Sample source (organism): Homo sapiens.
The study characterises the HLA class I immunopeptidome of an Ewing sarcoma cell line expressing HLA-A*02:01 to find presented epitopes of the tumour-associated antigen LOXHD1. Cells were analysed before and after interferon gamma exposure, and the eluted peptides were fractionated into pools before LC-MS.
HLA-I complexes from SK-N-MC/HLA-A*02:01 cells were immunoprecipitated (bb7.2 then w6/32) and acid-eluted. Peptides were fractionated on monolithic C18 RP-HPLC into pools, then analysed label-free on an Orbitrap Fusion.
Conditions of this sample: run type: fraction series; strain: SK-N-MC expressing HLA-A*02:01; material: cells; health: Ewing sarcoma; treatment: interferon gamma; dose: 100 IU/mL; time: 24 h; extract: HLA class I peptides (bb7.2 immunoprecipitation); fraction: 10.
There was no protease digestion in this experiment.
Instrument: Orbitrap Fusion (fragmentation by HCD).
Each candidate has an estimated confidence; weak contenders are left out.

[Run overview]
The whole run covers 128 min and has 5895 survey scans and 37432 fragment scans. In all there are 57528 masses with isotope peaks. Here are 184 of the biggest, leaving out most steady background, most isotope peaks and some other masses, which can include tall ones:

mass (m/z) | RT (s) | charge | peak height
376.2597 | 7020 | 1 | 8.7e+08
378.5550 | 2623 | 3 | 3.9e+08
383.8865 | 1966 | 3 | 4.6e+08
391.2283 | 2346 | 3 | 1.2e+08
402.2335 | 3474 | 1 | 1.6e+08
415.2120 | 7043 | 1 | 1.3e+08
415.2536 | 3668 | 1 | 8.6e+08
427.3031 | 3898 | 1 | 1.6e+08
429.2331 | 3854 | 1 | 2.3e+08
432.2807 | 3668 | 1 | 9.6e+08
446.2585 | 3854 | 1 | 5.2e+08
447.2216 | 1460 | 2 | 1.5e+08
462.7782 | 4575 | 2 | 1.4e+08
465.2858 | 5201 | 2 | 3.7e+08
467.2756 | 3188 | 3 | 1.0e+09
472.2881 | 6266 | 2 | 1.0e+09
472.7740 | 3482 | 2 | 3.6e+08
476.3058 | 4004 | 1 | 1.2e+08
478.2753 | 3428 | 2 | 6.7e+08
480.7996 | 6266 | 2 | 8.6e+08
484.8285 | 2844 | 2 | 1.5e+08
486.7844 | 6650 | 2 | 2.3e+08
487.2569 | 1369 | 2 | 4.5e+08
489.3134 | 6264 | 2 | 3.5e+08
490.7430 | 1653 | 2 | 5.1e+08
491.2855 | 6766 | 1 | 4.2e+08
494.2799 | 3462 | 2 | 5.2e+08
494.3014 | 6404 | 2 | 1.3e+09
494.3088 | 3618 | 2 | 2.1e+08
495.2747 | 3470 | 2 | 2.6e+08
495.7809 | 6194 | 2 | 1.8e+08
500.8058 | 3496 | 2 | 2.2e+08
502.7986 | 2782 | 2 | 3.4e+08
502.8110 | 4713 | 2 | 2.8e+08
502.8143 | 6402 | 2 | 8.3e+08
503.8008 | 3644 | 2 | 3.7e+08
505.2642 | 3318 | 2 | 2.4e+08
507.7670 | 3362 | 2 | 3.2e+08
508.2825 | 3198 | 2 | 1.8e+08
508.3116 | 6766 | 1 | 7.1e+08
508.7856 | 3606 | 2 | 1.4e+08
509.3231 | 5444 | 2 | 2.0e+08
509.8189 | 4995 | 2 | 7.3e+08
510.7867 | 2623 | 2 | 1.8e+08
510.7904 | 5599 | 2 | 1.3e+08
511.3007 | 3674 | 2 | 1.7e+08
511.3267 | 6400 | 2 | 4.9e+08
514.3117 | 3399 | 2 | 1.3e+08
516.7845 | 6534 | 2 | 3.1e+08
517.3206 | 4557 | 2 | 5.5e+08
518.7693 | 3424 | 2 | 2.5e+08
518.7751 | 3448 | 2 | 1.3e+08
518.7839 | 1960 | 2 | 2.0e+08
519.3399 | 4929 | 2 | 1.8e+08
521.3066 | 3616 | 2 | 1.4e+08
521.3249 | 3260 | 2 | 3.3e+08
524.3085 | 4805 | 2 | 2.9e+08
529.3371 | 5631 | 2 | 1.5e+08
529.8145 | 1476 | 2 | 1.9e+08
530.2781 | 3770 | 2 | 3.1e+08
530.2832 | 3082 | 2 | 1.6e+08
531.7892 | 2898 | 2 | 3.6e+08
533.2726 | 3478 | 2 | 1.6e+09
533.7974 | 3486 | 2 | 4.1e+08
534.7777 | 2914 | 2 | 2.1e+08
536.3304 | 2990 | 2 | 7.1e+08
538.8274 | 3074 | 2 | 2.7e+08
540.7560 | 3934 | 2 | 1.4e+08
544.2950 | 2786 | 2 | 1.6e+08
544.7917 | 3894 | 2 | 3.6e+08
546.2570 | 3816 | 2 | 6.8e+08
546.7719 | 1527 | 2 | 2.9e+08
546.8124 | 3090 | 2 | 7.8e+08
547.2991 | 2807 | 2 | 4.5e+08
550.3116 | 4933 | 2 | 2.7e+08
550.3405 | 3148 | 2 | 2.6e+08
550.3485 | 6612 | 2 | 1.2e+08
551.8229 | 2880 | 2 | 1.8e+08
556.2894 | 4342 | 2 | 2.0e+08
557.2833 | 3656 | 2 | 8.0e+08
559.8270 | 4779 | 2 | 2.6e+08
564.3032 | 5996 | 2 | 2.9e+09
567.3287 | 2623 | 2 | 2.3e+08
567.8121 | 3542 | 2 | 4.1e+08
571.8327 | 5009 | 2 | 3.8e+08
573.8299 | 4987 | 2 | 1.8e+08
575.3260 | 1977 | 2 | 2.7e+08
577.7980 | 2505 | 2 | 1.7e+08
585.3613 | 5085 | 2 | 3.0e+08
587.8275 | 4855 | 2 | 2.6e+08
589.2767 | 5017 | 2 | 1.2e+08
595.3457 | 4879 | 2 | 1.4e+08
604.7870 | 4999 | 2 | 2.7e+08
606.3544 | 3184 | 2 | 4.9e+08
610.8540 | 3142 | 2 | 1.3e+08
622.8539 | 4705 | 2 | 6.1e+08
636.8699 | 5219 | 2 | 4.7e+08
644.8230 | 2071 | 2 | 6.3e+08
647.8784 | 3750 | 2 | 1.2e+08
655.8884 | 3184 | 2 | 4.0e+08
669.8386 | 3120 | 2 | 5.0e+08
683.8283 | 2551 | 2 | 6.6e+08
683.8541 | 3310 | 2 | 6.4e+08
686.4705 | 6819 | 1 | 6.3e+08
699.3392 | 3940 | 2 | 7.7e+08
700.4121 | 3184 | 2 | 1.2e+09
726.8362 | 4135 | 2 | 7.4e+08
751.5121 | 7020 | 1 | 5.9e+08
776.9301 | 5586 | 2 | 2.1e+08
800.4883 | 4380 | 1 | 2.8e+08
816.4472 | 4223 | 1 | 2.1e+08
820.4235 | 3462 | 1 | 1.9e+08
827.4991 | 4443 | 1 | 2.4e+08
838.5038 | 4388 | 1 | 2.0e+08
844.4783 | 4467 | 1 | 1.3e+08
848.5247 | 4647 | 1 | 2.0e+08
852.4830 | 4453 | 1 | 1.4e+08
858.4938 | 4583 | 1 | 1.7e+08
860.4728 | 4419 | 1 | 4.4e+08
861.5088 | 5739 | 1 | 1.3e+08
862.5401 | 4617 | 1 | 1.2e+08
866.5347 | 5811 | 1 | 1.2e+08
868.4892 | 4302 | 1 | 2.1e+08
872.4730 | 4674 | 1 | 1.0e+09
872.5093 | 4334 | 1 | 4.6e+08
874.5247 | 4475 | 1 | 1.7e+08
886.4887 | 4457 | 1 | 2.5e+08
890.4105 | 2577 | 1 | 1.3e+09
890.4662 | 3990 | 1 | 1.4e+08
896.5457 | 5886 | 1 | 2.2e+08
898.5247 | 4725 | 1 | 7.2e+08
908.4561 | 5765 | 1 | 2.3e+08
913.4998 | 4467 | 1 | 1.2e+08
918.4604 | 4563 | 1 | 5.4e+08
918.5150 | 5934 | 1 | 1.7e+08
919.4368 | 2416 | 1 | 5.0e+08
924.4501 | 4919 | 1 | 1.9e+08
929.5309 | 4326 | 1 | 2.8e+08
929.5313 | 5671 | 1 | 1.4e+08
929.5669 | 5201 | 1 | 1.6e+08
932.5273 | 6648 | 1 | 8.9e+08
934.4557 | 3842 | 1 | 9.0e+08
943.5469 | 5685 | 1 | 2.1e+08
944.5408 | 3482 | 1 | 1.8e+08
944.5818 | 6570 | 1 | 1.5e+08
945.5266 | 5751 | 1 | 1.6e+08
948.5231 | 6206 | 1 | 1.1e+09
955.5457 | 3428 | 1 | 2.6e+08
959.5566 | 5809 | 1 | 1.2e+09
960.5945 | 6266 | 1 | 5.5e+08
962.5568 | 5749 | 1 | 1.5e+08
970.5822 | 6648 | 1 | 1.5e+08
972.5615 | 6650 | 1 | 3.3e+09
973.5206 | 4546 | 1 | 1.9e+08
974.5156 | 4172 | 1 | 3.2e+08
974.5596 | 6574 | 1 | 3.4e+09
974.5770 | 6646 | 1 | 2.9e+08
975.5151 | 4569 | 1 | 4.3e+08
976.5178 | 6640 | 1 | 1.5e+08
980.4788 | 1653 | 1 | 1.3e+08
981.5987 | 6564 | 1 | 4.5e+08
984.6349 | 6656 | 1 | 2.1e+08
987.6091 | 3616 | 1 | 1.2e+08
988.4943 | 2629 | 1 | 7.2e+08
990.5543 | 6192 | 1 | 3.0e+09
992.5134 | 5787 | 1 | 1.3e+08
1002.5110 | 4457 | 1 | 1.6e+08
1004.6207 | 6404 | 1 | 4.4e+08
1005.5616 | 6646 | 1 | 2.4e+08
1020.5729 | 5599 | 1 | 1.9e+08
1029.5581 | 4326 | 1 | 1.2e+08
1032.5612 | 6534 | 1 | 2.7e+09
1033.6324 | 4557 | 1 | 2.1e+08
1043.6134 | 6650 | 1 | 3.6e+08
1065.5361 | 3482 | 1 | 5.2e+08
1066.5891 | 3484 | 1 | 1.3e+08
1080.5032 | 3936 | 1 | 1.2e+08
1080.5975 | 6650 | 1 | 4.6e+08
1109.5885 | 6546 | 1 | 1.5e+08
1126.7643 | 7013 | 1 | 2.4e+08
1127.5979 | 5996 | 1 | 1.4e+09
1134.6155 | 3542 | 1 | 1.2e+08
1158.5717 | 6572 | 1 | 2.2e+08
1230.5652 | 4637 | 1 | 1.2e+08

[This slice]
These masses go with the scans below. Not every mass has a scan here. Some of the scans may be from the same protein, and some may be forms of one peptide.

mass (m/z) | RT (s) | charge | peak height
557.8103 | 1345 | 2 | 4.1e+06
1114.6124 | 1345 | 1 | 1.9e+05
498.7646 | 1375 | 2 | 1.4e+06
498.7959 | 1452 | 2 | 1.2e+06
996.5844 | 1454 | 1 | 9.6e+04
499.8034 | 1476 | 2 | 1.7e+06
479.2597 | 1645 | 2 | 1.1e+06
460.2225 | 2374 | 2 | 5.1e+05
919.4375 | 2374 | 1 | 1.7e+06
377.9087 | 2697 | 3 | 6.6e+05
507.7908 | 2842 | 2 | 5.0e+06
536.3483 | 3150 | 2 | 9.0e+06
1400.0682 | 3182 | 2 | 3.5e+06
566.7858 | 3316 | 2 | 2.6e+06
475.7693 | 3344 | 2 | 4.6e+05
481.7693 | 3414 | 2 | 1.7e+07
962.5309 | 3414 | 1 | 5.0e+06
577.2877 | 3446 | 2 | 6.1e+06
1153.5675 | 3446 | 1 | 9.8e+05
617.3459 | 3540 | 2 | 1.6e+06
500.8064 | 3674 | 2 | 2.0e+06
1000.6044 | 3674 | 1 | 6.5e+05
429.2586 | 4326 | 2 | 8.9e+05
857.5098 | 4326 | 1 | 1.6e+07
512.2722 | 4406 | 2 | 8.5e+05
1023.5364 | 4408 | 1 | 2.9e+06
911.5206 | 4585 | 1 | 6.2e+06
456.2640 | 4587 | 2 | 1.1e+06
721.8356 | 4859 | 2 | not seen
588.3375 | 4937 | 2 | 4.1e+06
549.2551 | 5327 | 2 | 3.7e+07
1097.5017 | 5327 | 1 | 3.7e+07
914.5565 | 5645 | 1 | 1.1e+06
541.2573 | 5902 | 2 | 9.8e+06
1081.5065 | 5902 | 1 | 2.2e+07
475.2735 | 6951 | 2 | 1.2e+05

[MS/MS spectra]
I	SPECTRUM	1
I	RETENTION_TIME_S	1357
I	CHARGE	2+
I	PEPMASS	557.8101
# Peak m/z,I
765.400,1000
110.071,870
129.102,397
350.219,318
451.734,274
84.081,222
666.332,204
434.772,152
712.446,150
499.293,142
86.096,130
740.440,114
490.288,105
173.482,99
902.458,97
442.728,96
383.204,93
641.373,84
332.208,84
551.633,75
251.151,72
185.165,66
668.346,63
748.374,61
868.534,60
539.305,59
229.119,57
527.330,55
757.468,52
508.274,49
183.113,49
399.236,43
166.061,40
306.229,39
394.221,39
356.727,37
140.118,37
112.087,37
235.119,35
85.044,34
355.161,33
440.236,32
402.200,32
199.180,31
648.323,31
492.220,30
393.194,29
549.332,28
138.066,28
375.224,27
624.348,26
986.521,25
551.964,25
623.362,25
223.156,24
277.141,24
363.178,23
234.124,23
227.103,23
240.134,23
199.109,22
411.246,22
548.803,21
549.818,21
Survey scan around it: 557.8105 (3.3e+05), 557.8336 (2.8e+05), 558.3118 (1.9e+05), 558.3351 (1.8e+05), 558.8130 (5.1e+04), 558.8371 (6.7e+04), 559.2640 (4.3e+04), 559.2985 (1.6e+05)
Ions assigned: 411.25 (y3 +HRV), 539.31 (y4 +Q), 668.35 (y5 +E), 765.40 (y6 +P), 383.20 (y6 2+), 902.46 (y7 +H), 451.73 (y7 2+), 508.27 (y8 2+ +L), 350.22 (b3 +VLH), 394.22 (y3-NH3), 748.37 (y6-NH3), 442.73 (y7-H2O 2+), 332.21 (b3-H2O), 185.17 (a2), 548.80 (prec-H2O 2+), 199.11 (internal PE-CO), 223.16 (internal LH-CO), 227.10 (internal PE), 235.12 (internal HP), 251.15 (internal LH), 355.16 (internal PEQ), 492.22 (internal HPEQ), 648.32 (internal PEQHR), 86.10 (imm. L/I), 110.07 (imm. H), 112.09 (imm. R-NH3)
Suggested sequence: VLHPEQHRV (99%)

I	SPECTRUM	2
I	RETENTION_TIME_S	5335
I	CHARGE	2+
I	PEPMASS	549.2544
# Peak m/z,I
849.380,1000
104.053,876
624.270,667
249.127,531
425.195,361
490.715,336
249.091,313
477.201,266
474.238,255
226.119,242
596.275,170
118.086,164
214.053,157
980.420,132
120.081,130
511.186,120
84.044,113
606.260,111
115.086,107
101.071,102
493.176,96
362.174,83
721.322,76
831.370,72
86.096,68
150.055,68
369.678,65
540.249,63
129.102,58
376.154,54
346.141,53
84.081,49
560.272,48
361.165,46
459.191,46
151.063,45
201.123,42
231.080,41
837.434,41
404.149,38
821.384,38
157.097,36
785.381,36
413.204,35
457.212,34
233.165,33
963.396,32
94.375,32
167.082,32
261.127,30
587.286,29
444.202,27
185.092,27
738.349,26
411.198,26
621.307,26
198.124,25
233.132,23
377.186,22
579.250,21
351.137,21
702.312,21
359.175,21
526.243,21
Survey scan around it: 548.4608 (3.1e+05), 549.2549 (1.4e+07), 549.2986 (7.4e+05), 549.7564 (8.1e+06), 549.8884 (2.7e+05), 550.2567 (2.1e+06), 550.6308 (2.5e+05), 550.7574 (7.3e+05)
Ions assigned: 118.09 (y1 +V), 249.13 (y2 +M), 377.19 (y3 +Q), 474.24 (y4 +P), 621.31 (y5 +F), 249.09 (b2 +TM(ox)), 362.17 (b3 +I), 477.20 (b4 +D), 624.27 (b5 +F), 721.32 (b6 +P), 849.38 (b7 +Q), 980.42 (b8 +M), 359.18 (y3-H2O), 457.21 (y4-NH3), 185.09 (b2-CH4SO), 231.08 (b2-H2O), 413.20 (b4-CH4SO), 459.19 (b4-H2O), 560.27 (b5-CH4SO), 606.26 (b5-H2O), 785.38 (b7-CH4SO), 831.37 (b7-H2O), 963.40 (b8-NH3), 596.28 (a5), 821.38 (a7), 540.25 (prec-H2O 2+), 198.12 (internal PQ-CO), 226.12 (internal PQ), 233.13 (internal M(ox)I-CO), 261.13 (internal M(ox)I), 376.15 (internal M(ox)ID), 84.04 (imm. Q-NH3), 86.10 (imm. L/I), 101.07 (imm. Q), 104.05 (imm. M), 120.08 (imm. F)
Suggested sequence: TM(ox)IDFPQMV (99%)

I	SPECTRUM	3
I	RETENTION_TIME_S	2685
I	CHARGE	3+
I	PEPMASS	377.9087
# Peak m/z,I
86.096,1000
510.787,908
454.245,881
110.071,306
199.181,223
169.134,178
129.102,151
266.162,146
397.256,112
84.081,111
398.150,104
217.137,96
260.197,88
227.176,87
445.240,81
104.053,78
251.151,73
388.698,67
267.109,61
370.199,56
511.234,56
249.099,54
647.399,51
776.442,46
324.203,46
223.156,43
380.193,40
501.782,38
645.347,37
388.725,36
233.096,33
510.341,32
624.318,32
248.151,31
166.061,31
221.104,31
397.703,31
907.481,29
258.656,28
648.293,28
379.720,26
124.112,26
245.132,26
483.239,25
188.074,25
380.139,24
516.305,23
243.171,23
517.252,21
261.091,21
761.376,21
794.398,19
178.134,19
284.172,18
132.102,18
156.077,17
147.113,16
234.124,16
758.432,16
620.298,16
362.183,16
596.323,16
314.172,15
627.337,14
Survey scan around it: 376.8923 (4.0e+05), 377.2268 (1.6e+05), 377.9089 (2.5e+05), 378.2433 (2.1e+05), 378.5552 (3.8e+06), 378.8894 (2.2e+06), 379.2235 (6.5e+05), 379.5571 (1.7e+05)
Ions assigned: no ion series assigned
Suggested sequence: none found
Seems to contain ions of: ILMEHIHKL, 3+, precursor 378.55. Ions: 132.10 (y1), 227.18 (b2), 260.20 (y2), 397.26 (y3), 510.34 (y4), 624.32 (b5), 647.40 (y5), 776.44 (y6), 907.48 (y7)

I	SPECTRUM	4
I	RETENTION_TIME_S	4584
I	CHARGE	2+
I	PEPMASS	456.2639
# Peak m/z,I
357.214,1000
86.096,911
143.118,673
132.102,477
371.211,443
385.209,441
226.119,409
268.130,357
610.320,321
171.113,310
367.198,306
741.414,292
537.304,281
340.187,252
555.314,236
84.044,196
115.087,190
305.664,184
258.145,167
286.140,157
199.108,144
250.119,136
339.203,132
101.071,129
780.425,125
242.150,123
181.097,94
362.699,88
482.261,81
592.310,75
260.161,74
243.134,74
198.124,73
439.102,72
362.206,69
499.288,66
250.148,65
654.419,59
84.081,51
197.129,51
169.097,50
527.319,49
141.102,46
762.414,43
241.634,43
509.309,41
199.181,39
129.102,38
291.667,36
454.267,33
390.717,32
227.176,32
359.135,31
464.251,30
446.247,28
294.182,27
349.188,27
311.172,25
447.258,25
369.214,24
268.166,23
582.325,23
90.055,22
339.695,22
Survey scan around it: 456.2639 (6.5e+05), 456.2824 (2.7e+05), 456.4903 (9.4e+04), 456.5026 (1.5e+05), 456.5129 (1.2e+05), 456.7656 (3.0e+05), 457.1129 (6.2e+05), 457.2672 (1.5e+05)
Ions assigned: 132.10 (y1 +I), 260.16 (y2 +Q), 357.21 (y3 +P), 741.41 (y7), 171.11 (b2 +GL), 268.17 (b3 +P), 369.21 (b4 +T), 555.31 (b6 +SV), 780.43 (b8 +PQ), 242.15 (y2-H2O), 243.13 (y2-NH3), 339.20 (y3-H2O), 340.19 (y3-NH3), 537.30 (b6-H2O), 762.41 (b8-H2O), 143.12 (a2), 527.32 (a6), 447.26 (prec-H2O 2+), 181.10 (internal PT-H2O), 197.13 (internal VP), 198.12 (internal PQ-CO), 199.11 (internal PT), 226.12 (internal PQ), 268.13 (internal PTS-H2O), 286.14 (internal PTS), 385.21 (internal PTSV), 482.26 (internal PTSVP), 610.32 (internal PTSVPQ), 84.04 (imm. Q-NH3), 86.10 (imm. L/I), 101.07 (imm. Q)
Suggested sequence: GLPTSVPQI (99%)

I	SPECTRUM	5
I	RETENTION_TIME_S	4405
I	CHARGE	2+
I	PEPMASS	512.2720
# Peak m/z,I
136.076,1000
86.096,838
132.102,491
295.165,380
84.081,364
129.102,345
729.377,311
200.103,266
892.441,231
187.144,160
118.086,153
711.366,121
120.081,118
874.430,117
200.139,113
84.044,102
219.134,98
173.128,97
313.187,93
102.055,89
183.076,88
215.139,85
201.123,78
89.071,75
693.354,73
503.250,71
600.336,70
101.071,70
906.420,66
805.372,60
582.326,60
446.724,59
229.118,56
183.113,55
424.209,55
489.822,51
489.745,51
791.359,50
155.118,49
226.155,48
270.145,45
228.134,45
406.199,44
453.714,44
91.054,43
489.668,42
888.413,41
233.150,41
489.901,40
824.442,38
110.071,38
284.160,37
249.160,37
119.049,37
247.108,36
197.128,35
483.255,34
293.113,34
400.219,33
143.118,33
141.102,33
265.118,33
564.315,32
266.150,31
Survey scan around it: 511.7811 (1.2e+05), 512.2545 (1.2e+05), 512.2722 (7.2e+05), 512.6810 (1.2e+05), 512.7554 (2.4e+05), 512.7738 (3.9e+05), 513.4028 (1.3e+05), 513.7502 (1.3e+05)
Ions assigned: 132.10 (y1 +I), 295.17 (y2 +Y), 424.21 (y3 +E), 824.44 (y7), 200.10 (b2 +AQ), 313.19 (b3 +L), 400.22 (b4 +S), 600.34 (b6 +TV), 729.38 (b7 +E), 892.44 (b8 +Y), 406.20 (y3-H2O), 183.08 (b2-NH3), 483.26 (b5-H2O), 582.33 (b6-H2O), 874.43 (b8-H2O), 173.13 (internal LS-CO), 183.11 (internal LS-H2O), 201.12 (internal LS), 229.12 (internal VE), 265.12 (internal EY-CO), 293.11 (internal EY), 84.04 (imm. E-H2O), 86.10 (imm. L/I), 101.07 (imm. Q), 102.06 (imm. E), 136.08 (imm. Y)
Suggested sequence: AQLSTVEYI (99%)

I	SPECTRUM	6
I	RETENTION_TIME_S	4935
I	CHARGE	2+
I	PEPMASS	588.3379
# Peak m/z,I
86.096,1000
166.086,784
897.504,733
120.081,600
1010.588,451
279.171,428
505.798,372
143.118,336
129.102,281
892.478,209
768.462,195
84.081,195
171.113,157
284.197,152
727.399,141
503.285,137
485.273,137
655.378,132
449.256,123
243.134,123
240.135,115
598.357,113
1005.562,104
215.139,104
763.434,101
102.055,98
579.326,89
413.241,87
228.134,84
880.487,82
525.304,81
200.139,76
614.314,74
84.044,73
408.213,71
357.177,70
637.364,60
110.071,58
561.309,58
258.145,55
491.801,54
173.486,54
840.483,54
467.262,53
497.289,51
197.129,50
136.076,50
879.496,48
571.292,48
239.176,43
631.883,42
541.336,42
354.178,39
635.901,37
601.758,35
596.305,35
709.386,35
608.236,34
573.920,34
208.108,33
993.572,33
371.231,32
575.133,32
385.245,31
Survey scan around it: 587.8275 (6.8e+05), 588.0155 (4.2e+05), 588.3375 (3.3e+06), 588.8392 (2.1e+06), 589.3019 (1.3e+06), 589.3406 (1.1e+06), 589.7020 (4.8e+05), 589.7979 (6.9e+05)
Ions assigned: 166.09 (y1 +F), 279.17 (y2 +L), 408.21 (y3 +E), 763.43 (y6 +KNI), 892.48 (y7 +E), 1005.56 (y8 +I), 503.29 (y8 2+), 171.11 (b2 +GL), 284.20 (b3 +I), 413.24 (b4 +E), 541.34 (b5 +K), 655.38 (b6 +N), 768.46 (b7 +I), 897.50 (b8 +E), 449.26 (b8 2+), 1010.59 (b9 +L), 505.80 (b9 2+), 637.36 (b6-H2O), 879.50 (b8-H2O), 497.29 (b9-NH3 2+), 143.12 (a2), 385.25 (a4), 200.14 (internal NI-CO), 215.14 (internal IE-CO), 228.13 (internal NI), 240.14 (internal EK-H2O), 243.13 (internal IE), 258.15 (internal EK), 357.18 (internal NIE), 371.23 (internal IEK), 485.27 (internal IEKN), 84.04 (imm. E-H2O), 84.08 (imm. K-NH3), 86.10 (imm. L/I), 102.06 (imm. E), 120.08 (imm. F)
Suggested sequence: GLIEKNIELF (99%)

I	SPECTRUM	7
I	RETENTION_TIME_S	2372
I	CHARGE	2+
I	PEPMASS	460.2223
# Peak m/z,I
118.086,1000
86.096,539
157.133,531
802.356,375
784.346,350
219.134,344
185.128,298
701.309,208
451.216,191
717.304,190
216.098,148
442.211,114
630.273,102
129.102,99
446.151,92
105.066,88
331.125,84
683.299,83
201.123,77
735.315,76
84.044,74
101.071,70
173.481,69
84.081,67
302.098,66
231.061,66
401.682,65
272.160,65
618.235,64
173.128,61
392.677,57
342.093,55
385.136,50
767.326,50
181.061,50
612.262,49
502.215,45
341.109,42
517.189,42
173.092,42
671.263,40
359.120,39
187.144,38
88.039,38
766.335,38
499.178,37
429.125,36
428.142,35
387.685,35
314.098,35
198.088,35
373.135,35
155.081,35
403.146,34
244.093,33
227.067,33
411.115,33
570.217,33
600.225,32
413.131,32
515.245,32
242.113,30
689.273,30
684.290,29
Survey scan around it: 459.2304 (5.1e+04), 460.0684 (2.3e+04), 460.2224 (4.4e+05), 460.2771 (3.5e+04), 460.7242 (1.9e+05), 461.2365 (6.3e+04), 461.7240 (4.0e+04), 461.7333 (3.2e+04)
Ions assigned: 118.09 (y1 +V), 219.13 (y2 +T), 735.32 (y7), 185.13 (b2 +AL), 272.16 (b3 +S), 515.25 (b5 +QD), 630.27 (b6 +D), 701.31 (b7 +A), 802.36 (b8 +T), 201.12 (y2-H2O), 502.22 (y5-H2O), 717.30 (y7-H2O), 612.26 (b6-H2O), 683.30 (b7-H2O), 784.35 (b8-H2O), 157.13 (a2), 451.22 (prec-H2O 2+), 155.08 (internal AT-H2O), 173.09 (internal AT), 198.09 (internal SQ-H2O), 216.10 (internal SQ), 231.06 (internal DD), 244.09 (internal QD), 302.10 (internal DDA), 331.13 (internal SQD), 359.12 (internal QDD), 403.15 (internal DDAT), 446.15 (internal SQDD), 84.04 (imm. Q-NH3), 86.10 (imm. L/I), 88.04 (imm. D), 101.07 (imm. Q)
Suggested sequence: ALSQDDATV (99%)

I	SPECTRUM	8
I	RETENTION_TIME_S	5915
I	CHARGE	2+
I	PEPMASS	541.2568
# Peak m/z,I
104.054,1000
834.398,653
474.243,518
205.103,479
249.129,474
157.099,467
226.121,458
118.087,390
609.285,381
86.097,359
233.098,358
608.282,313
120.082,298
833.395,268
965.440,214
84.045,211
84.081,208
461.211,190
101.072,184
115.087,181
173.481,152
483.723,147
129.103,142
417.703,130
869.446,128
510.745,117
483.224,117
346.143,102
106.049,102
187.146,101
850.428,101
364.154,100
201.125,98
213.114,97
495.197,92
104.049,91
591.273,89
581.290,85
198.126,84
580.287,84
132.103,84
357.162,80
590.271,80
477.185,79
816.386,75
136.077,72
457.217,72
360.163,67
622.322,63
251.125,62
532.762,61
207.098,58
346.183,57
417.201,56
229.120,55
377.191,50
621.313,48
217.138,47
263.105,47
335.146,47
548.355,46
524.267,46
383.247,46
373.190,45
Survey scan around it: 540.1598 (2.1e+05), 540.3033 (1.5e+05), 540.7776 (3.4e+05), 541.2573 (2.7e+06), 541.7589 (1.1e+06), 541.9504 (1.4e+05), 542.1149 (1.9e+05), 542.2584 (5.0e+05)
Relative to scan 2, the neutral mass is about 16.00 Da lighter. Shared peaks include that scan's y1, y2, y3, y4 and y5. Shifted by that mass: scan 2's b2 to 233.10, b3 to 346.18, b4 to 461.21, b5 to 608.28, b7 to 833.40.
Ions assigned: 118.09 (y1 +V), 249.13 (y2 +M), 377.19 (y3 +Q), 474.24 (y4 +P), 621.31 (y5 +F), 233.10 (b2 +TM), 346.18 (b3 +I), 461.21 (b4 +D), 608.28 (b5 +F), 833.40 (b7 +PQ), 360.16 (y3-NH3), 457.22 (y4-NH3), 590.27 (b5-H2O), 205.10 (a2), 580.29 (a5), 198.13 (internal PQ-CO), 201.13 (internal ID-CO), 226.12 (internal PQ), 229.12 (internal ID), 263.11 (internal DF), 357.16 (internal PQM), 373.19 (internal FPQ), 84.05 (imm. Q-NH3), 86.10 (imm. L/I), 101.07 (imm. Q), 104.05 (imm. M), 120.08 (imm. F)
Suggested sequence: TMIDFPQMV (99%)

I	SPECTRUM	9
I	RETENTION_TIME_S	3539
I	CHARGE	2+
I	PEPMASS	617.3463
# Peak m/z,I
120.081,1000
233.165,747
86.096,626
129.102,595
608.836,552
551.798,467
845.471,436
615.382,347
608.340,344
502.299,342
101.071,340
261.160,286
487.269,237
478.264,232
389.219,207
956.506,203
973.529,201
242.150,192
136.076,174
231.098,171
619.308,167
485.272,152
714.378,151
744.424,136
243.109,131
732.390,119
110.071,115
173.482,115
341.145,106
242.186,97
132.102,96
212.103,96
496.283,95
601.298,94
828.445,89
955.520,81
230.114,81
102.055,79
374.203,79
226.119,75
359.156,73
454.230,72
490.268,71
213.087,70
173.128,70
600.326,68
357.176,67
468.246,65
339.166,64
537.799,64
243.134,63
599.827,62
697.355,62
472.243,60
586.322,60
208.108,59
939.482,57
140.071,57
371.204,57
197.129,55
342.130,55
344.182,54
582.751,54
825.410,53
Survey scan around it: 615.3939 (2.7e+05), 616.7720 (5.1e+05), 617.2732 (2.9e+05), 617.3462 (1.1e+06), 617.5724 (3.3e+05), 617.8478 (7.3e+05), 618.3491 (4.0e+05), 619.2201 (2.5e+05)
Ions assigned: 132.10 (y1 +L), 374.20 (y3 +NQ), 502.30 (y4 +K), 615.38 (y5 +I), 744.42 (y6 +E), 845.47 (y7 +T), 973.53 (y8 +Q), 487.27 (y8 2+), 261.16 (b2 +FL), 389.22 (b3 +Q), 490.27 (b4 +T), 619.31 (b5 +E), 732.39 (b6 +I), 551.80 (b9 2+ +KNQ), 242.15 (y2-H2O), 243.13 (y2-NH3), 357.18 (y3-NH3), 485.27 (y4-NH3), 828.45 (y7-NH3), 955.52 (y8-H2O), 478.26 (y8-H2O 2+), 371.20 (b3-H2O), 601.30 (b5-H2O), 714.38 (b6-H2O), 233.17 (a2), 608.34 (prec-H2O 2+), 608.84 (prec-NH3 2+), 212.10 (internal QT-H2O), 213.09 (internal TE-H2O), 230.11 (internal QT), 231.10 (internal TE), 242.19 (internal IK), 243.11 (internal NQ), 341.15 (internal QTE-H2O), 344.18 (internal TEI), 359.16 (internal QTE), 472.24 (internal LQTE), 86.10 (imm. L/I), 101.07 (imm. Q), 102.06 (imm. E), 120.08 (imm. F)
Suggested sequence: FLQTEIKNQL (99%)

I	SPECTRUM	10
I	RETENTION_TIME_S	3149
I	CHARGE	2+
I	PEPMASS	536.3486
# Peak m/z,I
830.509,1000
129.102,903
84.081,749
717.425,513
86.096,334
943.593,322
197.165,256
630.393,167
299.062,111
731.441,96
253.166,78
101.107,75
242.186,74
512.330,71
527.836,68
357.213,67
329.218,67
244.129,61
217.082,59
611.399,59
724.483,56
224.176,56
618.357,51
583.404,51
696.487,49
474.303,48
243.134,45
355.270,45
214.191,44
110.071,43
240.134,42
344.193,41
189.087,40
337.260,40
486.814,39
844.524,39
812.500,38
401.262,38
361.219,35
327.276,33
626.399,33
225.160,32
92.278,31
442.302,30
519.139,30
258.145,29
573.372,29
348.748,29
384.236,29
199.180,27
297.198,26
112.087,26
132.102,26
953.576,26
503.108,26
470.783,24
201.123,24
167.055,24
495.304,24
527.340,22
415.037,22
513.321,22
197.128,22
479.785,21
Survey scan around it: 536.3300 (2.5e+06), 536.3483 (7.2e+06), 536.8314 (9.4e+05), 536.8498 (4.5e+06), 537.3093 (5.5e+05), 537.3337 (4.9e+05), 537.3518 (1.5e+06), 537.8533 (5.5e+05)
Ions assigned: 361.22 (y3 +RSV), 474.30 (y4 +I), 573.37 (y5 +V), 630.39 (y6 +G), 717.43 (y7 +S), 830.51 (y8 +L), 943.59 (y9 +I), 242.19 (b2 +KI), 355.27 (b3 +L), 442.30 (b4 +S), 344.19 (y3-NH3), 812.50 (y8-H2O), 224.18 (b2-H2O), 225.16 (b2-NH3), 337.26 (b3-H2O), 101.11 (a1), 214.19 (a2), 327.28 (a3), 527.34 (prec-H2O 2+), 527.84 (prec-NH3 2+), 201.12 (internal LS), 240.13 (internal LSG-H2O), 244.13 (internal SGV), 258.15 (internal LSG), 357.21 (internal LSGV), 84.08 (imm. K-NH3), 86.10 (imm. L/I), 112.09 (imm. R-NH3)
Suggested sequence: KILSGVIRSV (99%)
Probable second peptide in the scan: RLNKVISEL, 2+, precursor 536.33. Ions: 132.10 (y1), 384.24 (b3), 512.33 (b4), 611.40 (b5), 724.48 (b6)

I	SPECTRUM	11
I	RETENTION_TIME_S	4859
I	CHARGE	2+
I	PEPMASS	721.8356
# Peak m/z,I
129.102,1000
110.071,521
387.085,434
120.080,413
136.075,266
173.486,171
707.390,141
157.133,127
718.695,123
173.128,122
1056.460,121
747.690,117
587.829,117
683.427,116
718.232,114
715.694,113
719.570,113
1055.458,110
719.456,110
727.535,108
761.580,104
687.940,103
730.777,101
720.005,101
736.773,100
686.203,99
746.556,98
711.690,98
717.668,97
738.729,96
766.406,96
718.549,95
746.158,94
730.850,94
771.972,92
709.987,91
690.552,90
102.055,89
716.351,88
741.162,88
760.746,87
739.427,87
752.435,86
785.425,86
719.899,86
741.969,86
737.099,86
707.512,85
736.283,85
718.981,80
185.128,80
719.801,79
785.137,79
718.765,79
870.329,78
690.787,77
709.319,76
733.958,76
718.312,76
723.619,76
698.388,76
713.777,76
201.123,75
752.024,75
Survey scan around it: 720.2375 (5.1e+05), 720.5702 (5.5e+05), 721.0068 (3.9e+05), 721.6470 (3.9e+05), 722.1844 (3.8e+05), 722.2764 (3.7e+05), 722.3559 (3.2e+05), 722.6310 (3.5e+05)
Ions assigned: no ion series assigned
Suggested sequence: unknown

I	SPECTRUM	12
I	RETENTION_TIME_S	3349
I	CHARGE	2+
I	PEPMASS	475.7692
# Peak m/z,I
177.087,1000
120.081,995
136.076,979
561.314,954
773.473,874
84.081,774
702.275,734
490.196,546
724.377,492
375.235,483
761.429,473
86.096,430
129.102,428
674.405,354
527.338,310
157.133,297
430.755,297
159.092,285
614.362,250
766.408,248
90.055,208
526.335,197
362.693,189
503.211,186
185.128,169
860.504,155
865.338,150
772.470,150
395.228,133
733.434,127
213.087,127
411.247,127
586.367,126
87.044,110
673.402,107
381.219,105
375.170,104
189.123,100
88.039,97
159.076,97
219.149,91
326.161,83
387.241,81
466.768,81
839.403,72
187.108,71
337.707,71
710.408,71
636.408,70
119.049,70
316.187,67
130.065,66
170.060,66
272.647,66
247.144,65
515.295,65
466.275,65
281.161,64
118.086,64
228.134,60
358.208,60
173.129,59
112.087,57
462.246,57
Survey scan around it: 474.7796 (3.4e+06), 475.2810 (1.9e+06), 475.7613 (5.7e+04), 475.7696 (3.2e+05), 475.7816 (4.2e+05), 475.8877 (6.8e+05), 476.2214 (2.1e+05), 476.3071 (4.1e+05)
Ions assigned: no ion series assigned
Suggested sequence: unassigned
Seems to contain ions of: KMDDPDYWRTV, 3+, precursor 475.89. Ions: 118.09 (y1), 375.17 (b3), 375.24 (y3), 490.20 (b4), 561.31 (y4), 702.28 (b6), 724.38 (y5), 839.40 (y6), 865.34 (b7)

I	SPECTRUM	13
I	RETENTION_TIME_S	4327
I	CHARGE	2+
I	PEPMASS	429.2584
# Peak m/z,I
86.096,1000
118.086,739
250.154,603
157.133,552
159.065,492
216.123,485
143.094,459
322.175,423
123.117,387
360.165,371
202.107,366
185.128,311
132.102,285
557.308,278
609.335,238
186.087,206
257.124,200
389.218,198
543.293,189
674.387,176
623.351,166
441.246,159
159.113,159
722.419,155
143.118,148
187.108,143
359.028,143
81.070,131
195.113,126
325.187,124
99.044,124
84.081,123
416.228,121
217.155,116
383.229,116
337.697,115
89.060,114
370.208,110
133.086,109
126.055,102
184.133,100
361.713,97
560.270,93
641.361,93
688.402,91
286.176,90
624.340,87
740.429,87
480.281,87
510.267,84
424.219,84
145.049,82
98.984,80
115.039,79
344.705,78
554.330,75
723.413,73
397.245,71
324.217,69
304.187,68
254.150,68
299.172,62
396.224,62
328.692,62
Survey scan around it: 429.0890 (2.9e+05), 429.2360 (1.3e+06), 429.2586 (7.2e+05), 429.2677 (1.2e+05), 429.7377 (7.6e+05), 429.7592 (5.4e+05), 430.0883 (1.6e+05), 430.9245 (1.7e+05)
Ions assigned: 118.09 (y1 +V), 217.16 (y2 +V), 304.19 (y3 +S), 185.13 (b2 +AI), 370.21 (b4 +AN), 441.25 (b5 +A), 554.33 (b6 +I), 641.36 (b7 +S), 740.43 (b8 +V), 286.18 (y3-H2O), 424.22 (b5-NH3), 623.35 (b7-H2O), 624.34 (b7-NH3), 722.42 (b8-H2O), 157.13 (a2), 257.12 (internal ANA), 299.17 (internal IAN), 86.10 (imm. L/I)
Suggested sequence: AIANAISVV (99%)

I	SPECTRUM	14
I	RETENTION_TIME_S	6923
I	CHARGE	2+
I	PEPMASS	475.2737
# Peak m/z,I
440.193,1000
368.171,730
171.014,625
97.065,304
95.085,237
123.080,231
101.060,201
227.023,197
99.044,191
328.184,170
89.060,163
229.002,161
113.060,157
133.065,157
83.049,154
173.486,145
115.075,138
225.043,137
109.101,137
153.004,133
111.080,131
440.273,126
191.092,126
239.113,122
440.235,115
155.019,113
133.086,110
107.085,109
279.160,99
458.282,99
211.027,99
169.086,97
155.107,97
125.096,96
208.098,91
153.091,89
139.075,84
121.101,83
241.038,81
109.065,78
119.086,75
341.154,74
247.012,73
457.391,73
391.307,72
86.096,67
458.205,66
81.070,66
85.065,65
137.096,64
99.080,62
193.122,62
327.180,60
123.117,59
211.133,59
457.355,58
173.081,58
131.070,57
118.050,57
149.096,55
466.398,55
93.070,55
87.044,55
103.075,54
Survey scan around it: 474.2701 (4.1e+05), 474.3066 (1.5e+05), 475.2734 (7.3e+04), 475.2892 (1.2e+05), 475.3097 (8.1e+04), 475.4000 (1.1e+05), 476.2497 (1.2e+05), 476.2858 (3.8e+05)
Ions assigned: no ion series assigned
Suggested sequence: not identified

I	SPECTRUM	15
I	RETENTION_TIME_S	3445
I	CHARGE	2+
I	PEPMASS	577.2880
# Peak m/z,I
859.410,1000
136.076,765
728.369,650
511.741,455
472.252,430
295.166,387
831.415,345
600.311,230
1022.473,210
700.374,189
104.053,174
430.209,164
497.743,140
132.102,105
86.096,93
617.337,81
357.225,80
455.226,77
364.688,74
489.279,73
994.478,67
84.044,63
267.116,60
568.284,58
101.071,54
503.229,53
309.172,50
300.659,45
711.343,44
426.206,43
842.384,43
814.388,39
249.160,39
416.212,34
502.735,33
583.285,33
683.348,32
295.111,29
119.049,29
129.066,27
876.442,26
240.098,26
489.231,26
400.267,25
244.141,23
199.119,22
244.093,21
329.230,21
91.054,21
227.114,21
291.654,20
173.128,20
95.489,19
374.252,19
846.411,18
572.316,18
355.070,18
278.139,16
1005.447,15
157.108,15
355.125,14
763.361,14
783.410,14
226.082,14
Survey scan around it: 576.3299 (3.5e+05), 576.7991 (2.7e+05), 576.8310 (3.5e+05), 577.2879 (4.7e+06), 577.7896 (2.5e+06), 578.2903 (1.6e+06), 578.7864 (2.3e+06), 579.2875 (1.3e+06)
Ions assigned: 132.10 (y1 +L), 295.17 (y2 +Y), 426.21 (y3 +M), 244.14 (b2 +RS), 357.23 (b3 +L), 472.25 (b4 +D), 600.31 (b5 +Q), 300.66 (b5 2+), 728.37 (b6 +Q), 364.69 (b6 2+), 859.41 (b7 +M), 430.21 (b7 2+), 1022.47 (b8 +Y), 511.74 (b8 2+), 227.11 (b2-NH3), 455.23 (b4-NH3), 583.29 (b5-NH3), 291.65 (b5-H2O 2+), 711.34 (b6-NH3), 842.38 (b7-NH3), 1005.45 (b8-NH3), 502.74 (b8-H2O 2+), 503.23 (b8-NH3 2+), 329.23 (a3), 572.32 (a5), 700.37 (a6), 831.42 (a7), 994.48 (a8), 568.28 (prec-H2O 2+), 244.09 (internal DQ), 267.12 (internal MY-CO), 295.11 (internal MY), 84.04 (imm. Q-NH3), 86.10 (imm. L/I), 101.07 (imm. Q), 104.05 (imm. M), 136.08 (imm. Y)
Suggested sequence: RSLDQQMYL (99%)

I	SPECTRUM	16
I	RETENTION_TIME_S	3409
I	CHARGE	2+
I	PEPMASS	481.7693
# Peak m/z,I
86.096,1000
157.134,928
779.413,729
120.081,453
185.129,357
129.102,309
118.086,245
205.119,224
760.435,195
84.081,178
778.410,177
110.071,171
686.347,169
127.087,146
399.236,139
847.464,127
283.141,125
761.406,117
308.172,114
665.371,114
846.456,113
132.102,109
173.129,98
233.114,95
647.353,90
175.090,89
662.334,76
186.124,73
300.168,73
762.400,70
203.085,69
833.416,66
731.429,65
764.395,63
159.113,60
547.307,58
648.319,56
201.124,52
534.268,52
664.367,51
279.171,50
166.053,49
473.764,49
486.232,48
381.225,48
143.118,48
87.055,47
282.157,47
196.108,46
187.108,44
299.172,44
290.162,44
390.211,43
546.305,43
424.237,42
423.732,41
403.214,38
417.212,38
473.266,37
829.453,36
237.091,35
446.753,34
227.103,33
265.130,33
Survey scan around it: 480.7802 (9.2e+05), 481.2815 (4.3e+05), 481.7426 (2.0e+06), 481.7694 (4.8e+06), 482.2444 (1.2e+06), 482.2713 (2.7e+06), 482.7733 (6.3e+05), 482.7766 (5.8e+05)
Ions assigned: 118.09 (y1 +V), 233.11 (y2 +D), 664.37 (y6), 778.41 (y7 +N), 185.13 (b2 +AI), 299.17 (b3 +N), 157.13 (a2), 186.12 (internal GK), 300.17 (internal NGK), 399.24 (internal NGKV), 84.08 (imm. K-NH3), 86.10 (imm. L/I), 87.06 (imm. N), 120.08 (imm. F)
Suggested sequence: AINGKVFDV (95%)

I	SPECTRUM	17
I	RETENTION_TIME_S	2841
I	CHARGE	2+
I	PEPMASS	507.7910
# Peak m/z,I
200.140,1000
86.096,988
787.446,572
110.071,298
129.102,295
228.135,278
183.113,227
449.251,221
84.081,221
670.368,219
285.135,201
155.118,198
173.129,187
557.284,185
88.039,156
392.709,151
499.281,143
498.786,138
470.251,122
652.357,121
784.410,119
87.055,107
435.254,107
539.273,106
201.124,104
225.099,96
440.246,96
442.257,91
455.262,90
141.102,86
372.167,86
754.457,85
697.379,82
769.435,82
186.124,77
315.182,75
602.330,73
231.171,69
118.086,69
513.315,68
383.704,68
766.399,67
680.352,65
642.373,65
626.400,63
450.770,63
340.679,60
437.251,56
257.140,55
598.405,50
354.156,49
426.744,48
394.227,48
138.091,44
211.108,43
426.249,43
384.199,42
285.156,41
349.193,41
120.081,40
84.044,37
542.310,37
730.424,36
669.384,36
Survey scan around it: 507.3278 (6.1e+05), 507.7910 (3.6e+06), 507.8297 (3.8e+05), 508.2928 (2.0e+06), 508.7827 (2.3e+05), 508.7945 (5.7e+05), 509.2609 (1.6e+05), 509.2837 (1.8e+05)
Ions assigned: 118.09 (y1 +V), 231.17 (y2 +I), 455.26 (y4 +HS), 602.33 (y5 +F), 730.42 (y6 +K), 787.45 (y7 +G), 394.23 (y7 2+), 450.77 (y8 2+ +L), 228.14 (b2 +NL), 285.16 (b3 +G), 697.38 (b6 +KFH), 349.19 (b6 2+), 784.41 (b7 +S), 392.71 (b7 2+), 449.25 (b8 2+ +I), 437.25 (y4-H2O), 769.44 (y7-H2O), 442.26 (y8-NH3 2+), 211.11 (b2-NH3), 542.31 (b5-H2O), 680.35 (b6-NH3), 340.68 (b6-NH3 2+), 766.40 (b7-H2O), 383.70 (b7-H2O 2+), 384.20 (b7-NH3 2+), 440.25 (b8-H2O 2+), 87.06 (a1), 200.14 (a2), 669.38 (a6), 498.79 (prec-H2O 2+), 499.28 (prec-NH3 2+), 173.13 (internal SI-CO), 183.11 (internal SI-H2O), 186.12 (internal GK), 201.12 (internal SI), 225.10 (internal HS), 257.14 (internal FH-CO), 285.14 (internal FH), 354.16 (internal FHS-H2O), 372.17 (internal FHS), 470.25 (internal GKFH), 84.08 (imm. K-NH3), 86.10 (imm. L/I), 110.07 (imm. H), 120.08 (imm. F)
Suggested sequence: NLGKFHSIV (99%)

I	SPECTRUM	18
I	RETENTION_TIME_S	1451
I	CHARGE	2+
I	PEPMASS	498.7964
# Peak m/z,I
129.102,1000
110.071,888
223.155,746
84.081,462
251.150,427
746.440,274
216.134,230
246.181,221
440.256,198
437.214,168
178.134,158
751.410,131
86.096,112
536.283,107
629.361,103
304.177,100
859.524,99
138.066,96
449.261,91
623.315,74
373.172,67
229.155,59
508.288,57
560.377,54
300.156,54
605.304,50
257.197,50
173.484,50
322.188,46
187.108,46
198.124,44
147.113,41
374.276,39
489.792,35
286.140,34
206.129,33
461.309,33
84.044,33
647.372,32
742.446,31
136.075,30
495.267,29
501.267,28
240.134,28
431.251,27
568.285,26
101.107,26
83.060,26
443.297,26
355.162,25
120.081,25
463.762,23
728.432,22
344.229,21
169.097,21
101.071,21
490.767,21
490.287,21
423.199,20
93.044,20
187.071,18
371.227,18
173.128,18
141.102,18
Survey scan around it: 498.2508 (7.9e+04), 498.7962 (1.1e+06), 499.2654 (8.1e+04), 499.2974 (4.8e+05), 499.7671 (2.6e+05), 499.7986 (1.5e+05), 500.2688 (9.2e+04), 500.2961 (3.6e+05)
Ions assigned: 246.18 (y2 +KV), 374.28 (y3 +K), 461.31 (y4 +S), 560.38 (y5 +V), 746.44 (y7 +AD), 859.52 (y8 +I), 251.15 (b2 +HI), 322.19 (b3 +A), 437.21 (b4 +D), 536.28 (b5 +V), 623.32 (b6 +S), 751.41 (b7 +K), 440.26 (b8 2+ +K), 229.16 (y2-NH3), 443.30 (y4-H2O), 728.43 (y7-H2O), 304.18 (b3-H2O), 605.30 (b6-H2O), 431.25 (b8-H2O 2+), 223.16 (a2), 508.29 (a5), 489.79 (prec-H2O 2+), 490.29 (prec-NH3 2+), 169.10 (internal VS-H2O), 187.07 (internal AD), 187.11 (internal VS), 198.12 (internal SK-H2O), 216.13 (internal SK), 257.20 (internal KK), 286.14 (internal ADV), 300.16 (internal IAD), 344.23 (internal SKK), 373.17 (internal ADVS), 84.08 (imm. K-NH3), 86.10 (imm. L/I), 101.11 (imm. K), 110.07 (imm. H)
Suggested sequence: HIADVSKKV (99%)

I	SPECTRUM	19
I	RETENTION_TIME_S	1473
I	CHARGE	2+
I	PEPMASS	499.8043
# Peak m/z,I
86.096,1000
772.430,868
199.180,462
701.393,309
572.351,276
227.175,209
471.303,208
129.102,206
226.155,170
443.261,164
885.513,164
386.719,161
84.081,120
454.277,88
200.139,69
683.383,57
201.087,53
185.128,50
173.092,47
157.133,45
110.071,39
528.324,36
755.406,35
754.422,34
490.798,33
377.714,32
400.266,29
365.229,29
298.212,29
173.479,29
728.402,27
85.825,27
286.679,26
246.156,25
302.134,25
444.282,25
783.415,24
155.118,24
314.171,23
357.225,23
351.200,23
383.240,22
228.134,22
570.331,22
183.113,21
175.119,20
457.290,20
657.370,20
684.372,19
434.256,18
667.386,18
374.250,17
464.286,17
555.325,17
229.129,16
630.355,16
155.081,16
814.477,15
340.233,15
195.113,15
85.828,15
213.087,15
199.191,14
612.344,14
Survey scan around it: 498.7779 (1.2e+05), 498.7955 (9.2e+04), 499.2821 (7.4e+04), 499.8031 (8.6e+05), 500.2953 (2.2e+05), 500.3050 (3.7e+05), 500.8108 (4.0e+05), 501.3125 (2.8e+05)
Ions assigned: 246.16 (y2 +RA), 374.25 (y3 +K), 471.30 (y4 +P), 572.35 (y5 +T), 286.68 (y5 2+), 701.39 (y6 +E), 351.20 (y6 2+), 772.43 (y7 +A), 386.72 (y7 2+), 885.51 (y8 +L), 443.26 (y8 2+), 227.18 (b2 +IL), 298.21 (b3 +A), 229.13 (y2-NH3), 357.23 (y3-NH3), 454.28 (y4-NH3), 555.33 (y5-NH3), 683.38 (y6-H2O), 684.37 (y6-NH3), 754.42 (y7-H2O), 755.41 (y7-NH3), 377.71 (y7-H2O 2+), 434.26 (y8-H2O 2+), 199.18 (a2), 490.80 (prec-H2O 2+), 157.13 (internal LA-CO), 173.09 (internal AE-CO), 185.13 (internal LA), 201.09 (internal AE), 226.16 (internal PK), 302.13 (internal AET), 314.17 (internal LAE), 84.08 (imm. K-NH3), 86.10 (imm. L/I)
Suggested sequence: ILAETPKRA (99%)

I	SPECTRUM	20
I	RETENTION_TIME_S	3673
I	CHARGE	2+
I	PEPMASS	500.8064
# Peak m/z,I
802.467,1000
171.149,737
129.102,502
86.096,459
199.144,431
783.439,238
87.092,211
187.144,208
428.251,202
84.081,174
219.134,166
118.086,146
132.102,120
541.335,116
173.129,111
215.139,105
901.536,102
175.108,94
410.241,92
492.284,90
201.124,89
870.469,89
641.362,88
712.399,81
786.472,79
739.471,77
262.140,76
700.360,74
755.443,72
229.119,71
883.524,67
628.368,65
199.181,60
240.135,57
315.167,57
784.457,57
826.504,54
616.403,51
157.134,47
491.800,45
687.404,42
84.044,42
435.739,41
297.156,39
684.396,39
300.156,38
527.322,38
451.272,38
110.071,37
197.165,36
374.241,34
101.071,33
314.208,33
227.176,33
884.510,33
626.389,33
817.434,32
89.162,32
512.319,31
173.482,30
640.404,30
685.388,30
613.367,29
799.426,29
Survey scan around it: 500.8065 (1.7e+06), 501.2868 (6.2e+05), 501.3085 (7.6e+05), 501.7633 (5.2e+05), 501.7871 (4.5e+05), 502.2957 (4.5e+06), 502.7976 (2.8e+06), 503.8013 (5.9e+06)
Ions assigned: 118.09 (y1 +V), 175.11 (y2 +G), 262.14 (y3 +S), 616.40 (y6 +KIL), 802.47 (y8 +GE), 901.54 (y9 +V), 451.27 (y9 2+), 199.14 (b2 +VV), 626.39 (b6), 739.47 (b7 +L), 826.50 (b8 +S), 883.52 (b9 +G), 784.46 (y8-H2O), 884.51 (y9-NH3), 171.15 (a2), 491.80 (prec-H2O 2+), 173.13 (internal LS-CO), 199.18 (internal IL-CO), 201.12 (internal LS), 227.18 (internal IL), 297.16 (internal GEK-H2O), 314.21 (internal ILS), 315.17 (internal GEK), 428.25 (internal GEKI), 84.04 (imm. E-H2O), 84.08 (imm. K-NH3), 86.10 (imm. L/I)
Suggested sequence: VVGEKILSGV (99%)
Probable second peptide in the scan: RLLEEAASL, 2+, precursor 501.29. Ions: 132.10 (y1), 219.13 (y2), 512.32 (b4), 641.36 (b5), 712.40 (b6), 783.44 (b7), 870.47 (b8)

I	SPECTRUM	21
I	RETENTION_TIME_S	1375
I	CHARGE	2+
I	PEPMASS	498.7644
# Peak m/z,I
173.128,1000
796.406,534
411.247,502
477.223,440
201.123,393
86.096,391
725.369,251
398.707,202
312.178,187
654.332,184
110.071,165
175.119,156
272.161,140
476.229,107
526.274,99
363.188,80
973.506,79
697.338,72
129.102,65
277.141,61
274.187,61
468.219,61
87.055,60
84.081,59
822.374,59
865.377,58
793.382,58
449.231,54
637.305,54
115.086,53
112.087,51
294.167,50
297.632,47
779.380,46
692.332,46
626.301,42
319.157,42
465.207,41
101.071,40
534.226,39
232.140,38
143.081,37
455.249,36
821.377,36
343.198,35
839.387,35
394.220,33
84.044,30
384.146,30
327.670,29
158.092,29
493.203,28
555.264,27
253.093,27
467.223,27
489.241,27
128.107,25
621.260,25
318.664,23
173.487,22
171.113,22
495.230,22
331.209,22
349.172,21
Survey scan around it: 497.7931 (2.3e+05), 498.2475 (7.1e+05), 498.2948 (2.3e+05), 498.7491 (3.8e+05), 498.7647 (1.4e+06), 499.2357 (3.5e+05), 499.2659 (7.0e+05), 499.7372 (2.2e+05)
Ions assigned: 274.19 (y2 +RV), 411.25 (y3 +H), 526.27 (y4 +D), 654.33 (y5 +Q), 327.67 (y5 2+), 725.37 (y6 +A), 363.19 (y6 2+), 796.41 (y7 +A), 398.71 (y7 2+), 455.25 (y8 2+ +L), 201.12 (b2 +SL), 272.16 (b3 +A), 343.20 (b4 +A), 394.22 (y3-NH3), 637.31 (y5-NH3), 318.66 (y5-H2O 2+), 319.16 (y5-NH3 2+), 779.38 (y7-NH3), 173.13 (a2), 115.09 (internal AA-CO), 143.08 (internal AA), 253.09 (internal DH), 294.17 (internal HR), 84.04 (imm. Q-NH3), 86.10 (imm. L/I), 101.07 (imm. Q), 110.07 (imm. H), 112.09 (imm. R-NH3)
Suggested sequence: SLAAQDHRV (99%)

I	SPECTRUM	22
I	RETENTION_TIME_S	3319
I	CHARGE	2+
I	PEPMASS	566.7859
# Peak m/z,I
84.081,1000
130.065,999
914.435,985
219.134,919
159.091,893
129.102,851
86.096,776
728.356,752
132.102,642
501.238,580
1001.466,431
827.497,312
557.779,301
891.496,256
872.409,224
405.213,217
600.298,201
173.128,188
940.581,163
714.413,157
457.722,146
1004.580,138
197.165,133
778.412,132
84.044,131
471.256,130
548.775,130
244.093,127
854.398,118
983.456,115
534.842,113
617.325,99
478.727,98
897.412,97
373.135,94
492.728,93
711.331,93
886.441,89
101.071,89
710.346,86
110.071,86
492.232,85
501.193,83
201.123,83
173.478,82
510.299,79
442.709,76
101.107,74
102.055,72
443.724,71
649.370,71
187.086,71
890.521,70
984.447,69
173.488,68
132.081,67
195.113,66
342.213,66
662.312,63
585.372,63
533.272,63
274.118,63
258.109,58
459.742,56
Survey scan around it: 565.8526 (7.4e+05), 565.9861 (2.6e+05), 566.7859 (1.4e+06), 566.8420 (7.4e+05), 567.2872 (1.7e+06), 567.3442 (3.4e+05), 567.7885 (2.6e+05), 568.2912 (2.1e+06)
Ions assigned: 132.10 (y1 +L), 219.13 (y2 +S), 405.21 (y3 +W), 533.27 (y4 +Q), 662.31 (y5 +E), 342.21 (b3 +KVN), 471.26 (b4 +E), 600.30 (b5 +E), 728.36 (b6 +Q), 914.44 (b7 +W), 457.72 (b7 2+), 1001.47 (b8 +S), 501.24 (b8 2+), 201.12 (y2-H2O), 710.35 (b6-H2O), 711.33 (b6-NH3), 897.41 (b7-NH3), 983.46 (b8-H2O), 984.45 (b8-NH3), 492.23 (b8-H2O 2+), 492.73 (b8-NH3 2+), 101.11 (a1), 886.44 (a7), 557.78 (prec-H2O 2+), 244.09 (internal NE), 258.11 (internal EQ), 274.12 (internal WS), 373.14 (internal NEE), 501.19 (internal NEEQ), 84.04 (imm. E-H2O), 84.08 (imm. K-NH3), 86.10 (imm. L/I), 101.07 (imm. Q), 102.06 (imm. E), 159.09 (imm. W)
Suggested sequence: KVNEEQWSL (99%)

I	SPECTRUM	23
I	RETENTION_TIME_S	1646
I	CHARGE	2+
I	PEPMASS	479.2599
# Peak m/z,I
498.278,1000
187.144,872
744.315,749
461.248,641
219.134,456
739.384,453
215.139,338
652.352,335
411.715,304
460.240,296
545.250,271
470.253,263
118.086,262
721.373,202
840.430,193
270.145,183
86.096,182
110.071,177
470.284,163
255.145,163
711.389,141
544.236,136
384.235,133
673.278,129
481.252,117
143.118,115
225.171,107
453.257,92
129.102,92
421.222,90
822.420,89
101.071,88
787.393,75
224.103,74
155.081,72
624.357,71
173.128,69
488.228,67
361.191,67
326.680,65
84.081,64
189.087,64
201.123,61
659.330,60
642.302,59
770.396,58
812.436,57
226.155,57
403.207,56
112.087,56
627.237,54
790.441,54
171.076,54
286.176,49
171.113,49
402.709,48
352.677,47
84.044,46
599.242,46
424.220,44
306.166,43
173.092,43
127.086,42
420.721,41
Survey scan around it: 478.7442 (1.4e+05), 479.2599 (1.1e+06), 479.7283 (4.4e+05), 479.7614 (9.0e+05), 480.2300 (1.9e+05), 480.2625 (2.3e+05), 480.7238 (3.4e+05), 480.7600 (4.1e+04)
Ions assigned: 118.09 (y1 +V), 219.13 (y2 +T), 306.17 (y3 +S), 460.24 (y5 +PG), 384.24 (b3 +RLN), 498.28 (b4 +N), 652.35 (b6 +PG), 326.68 (b6 2+), 739.38 (b7 +S), 840.43 (b8 +T), 420.72 (b8 2+), 201.12 (y2-H2O), 481.25 (b4-NH3), 721.37 (b7-H2O), 361.19 (b7-H2O 2+), 822.42 (b8-H2O), 411.72 (b8-H2O 2+), 470.28 (a4), 624.36 (a6), 711.39 (a7), 812.44 (a8), 470.25 (prec-H2O 2+), 127.09 (internal PG-CO), 155.08 (internal PG), 171.08 (internal ST-H2O), 189.09 (internal ST), 86.10 (imm. L/I), 112.09 (imm. R-NH3)
Suggested sequence: RLNNPGSTV (99%)
Probable second peptide in the scan: TLAESSDHV, 2+, precursor 479.73. Ions: 215.14 (b2), 255.15 (y2), 286.18 (b3), 544.24 (y5), 673.28 (y6), 744.32 (y7)

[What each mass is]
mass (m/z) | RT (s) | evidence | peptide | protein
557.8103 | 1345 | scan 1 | VLHPEQHRV | DNMT1
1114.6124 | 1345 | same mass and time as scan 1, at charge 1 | VLHPEQHRV | DNMT1
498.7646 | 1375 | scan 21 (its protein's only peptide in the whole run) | SLAAQDHRV | FBXW9 (rests on one peptide)
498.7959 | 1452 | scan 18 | HIADVSKKV | STXBP2
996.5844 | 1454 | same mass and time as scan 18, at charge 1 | HIADVSKKV | STXBP2
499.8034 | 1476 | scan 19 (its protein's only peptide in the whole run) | ILAETPKRA | SLC25A21 (rests on one peptide)
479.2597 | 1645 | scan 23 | RLNNPGSTV | DNMT1
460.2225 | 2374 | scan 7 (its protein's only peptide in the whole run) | ALSQDDATV | FBXW8 (rests on one peptide)
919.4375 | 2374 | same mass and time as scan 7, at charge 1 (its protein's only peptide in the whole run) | ALSQDDATV | FBXW8 (rests on one peptide)
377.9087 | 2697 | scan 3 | unknown | -
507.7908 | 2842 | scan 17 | NLGKFHSIV | NOP56
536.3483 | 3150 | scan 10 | KILSGVIRSV | STXBP2
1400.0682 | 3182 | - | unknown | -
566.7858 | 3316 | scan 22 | KVNEEQWSL | UBR5
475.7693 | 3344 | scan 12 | unknown | -
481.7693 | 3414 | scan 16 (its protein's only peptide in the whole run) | AINGKVFDV | PGRMC1 (rests on one peptide)
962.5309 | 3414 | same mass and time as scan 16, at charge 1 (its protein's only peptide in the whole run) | AINGKVFDV | PGRMC1 (rests on one peptide)
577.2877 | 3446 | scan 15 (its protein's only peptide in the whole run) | RSLDQQMYL | AKAP1 (rests on one peptide)
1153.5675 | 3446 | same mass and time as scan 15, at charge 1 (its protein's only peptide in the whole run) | RSLDQQMYL | AKAP1 (rests on one peptide)
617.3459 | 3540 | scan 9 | FLQTEIKNQL | DNMT1
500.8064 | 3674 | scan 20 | VVGEKILSGV | STXBP2
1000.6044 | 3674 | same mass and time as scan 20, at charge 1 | VVGEKILSGV | STXBP2
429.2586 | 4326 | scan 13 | AIANAISVV | UBR5
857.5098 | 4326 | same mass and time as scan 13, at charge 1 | AIANAISVV | UBR5
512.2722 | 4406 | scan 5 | AQLSTVEYI | SLC25A32
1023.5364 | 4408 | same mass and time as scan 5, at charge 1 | AQLSTVEYI | SLC25A32
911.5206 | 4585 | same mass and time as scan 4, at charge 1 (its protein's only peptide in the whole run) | GLPTSVPQI | MAST3 (rests on one peptide)
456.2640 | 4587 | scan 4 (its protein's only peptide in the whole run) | GLPTSVPQI | MAST3 (rests on one peptide)
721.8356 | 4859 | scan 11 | unknown | -
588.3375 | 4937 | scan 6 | GLIEKNIELF | DNMT1
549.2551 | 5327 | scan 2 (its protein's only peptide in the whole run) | TM(ox)IDFPQMV | RIOK2 (rests on one peptide)
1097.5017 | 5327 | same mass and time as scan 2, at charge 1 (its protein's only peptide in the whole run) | TM(ox)IDFPQMV | RIOK2 (rests on one peptide)
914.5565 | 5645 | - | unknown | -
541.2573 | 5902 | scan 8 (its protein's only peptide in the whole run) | TMIDFPQMV | RIOK2 (rests on one peptide)
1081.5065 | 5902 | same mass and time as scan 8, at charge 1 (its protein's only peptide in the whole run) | TMIDFPQMV | RIOK2 (rests on one peptide)
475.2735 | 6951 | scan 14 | unknown | -

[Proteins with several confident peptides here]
- Scans 1, 6, 9 and 23: 4 peptides of DNA (cytosine-5)-methyltransferase 1 (DNMT1, P26358). These scans cover residues 52-61, 425-434, 1178-1186 and 1539-1547 of its 1616 residues.
- Scans 10, 18 and 20: 3 peptides of Syntaxin-binding protein 2 (STXBP2, Q15833). These scans cover residues 9-22 and 295-303 of its 593 residues.
- Scans 13 and 22: 2 peptides of E3 ubiquitin-protein ligase UBR5 (UBR5, O95071). These scans cover residues 645-653 and 961-969 of its 2799 residues.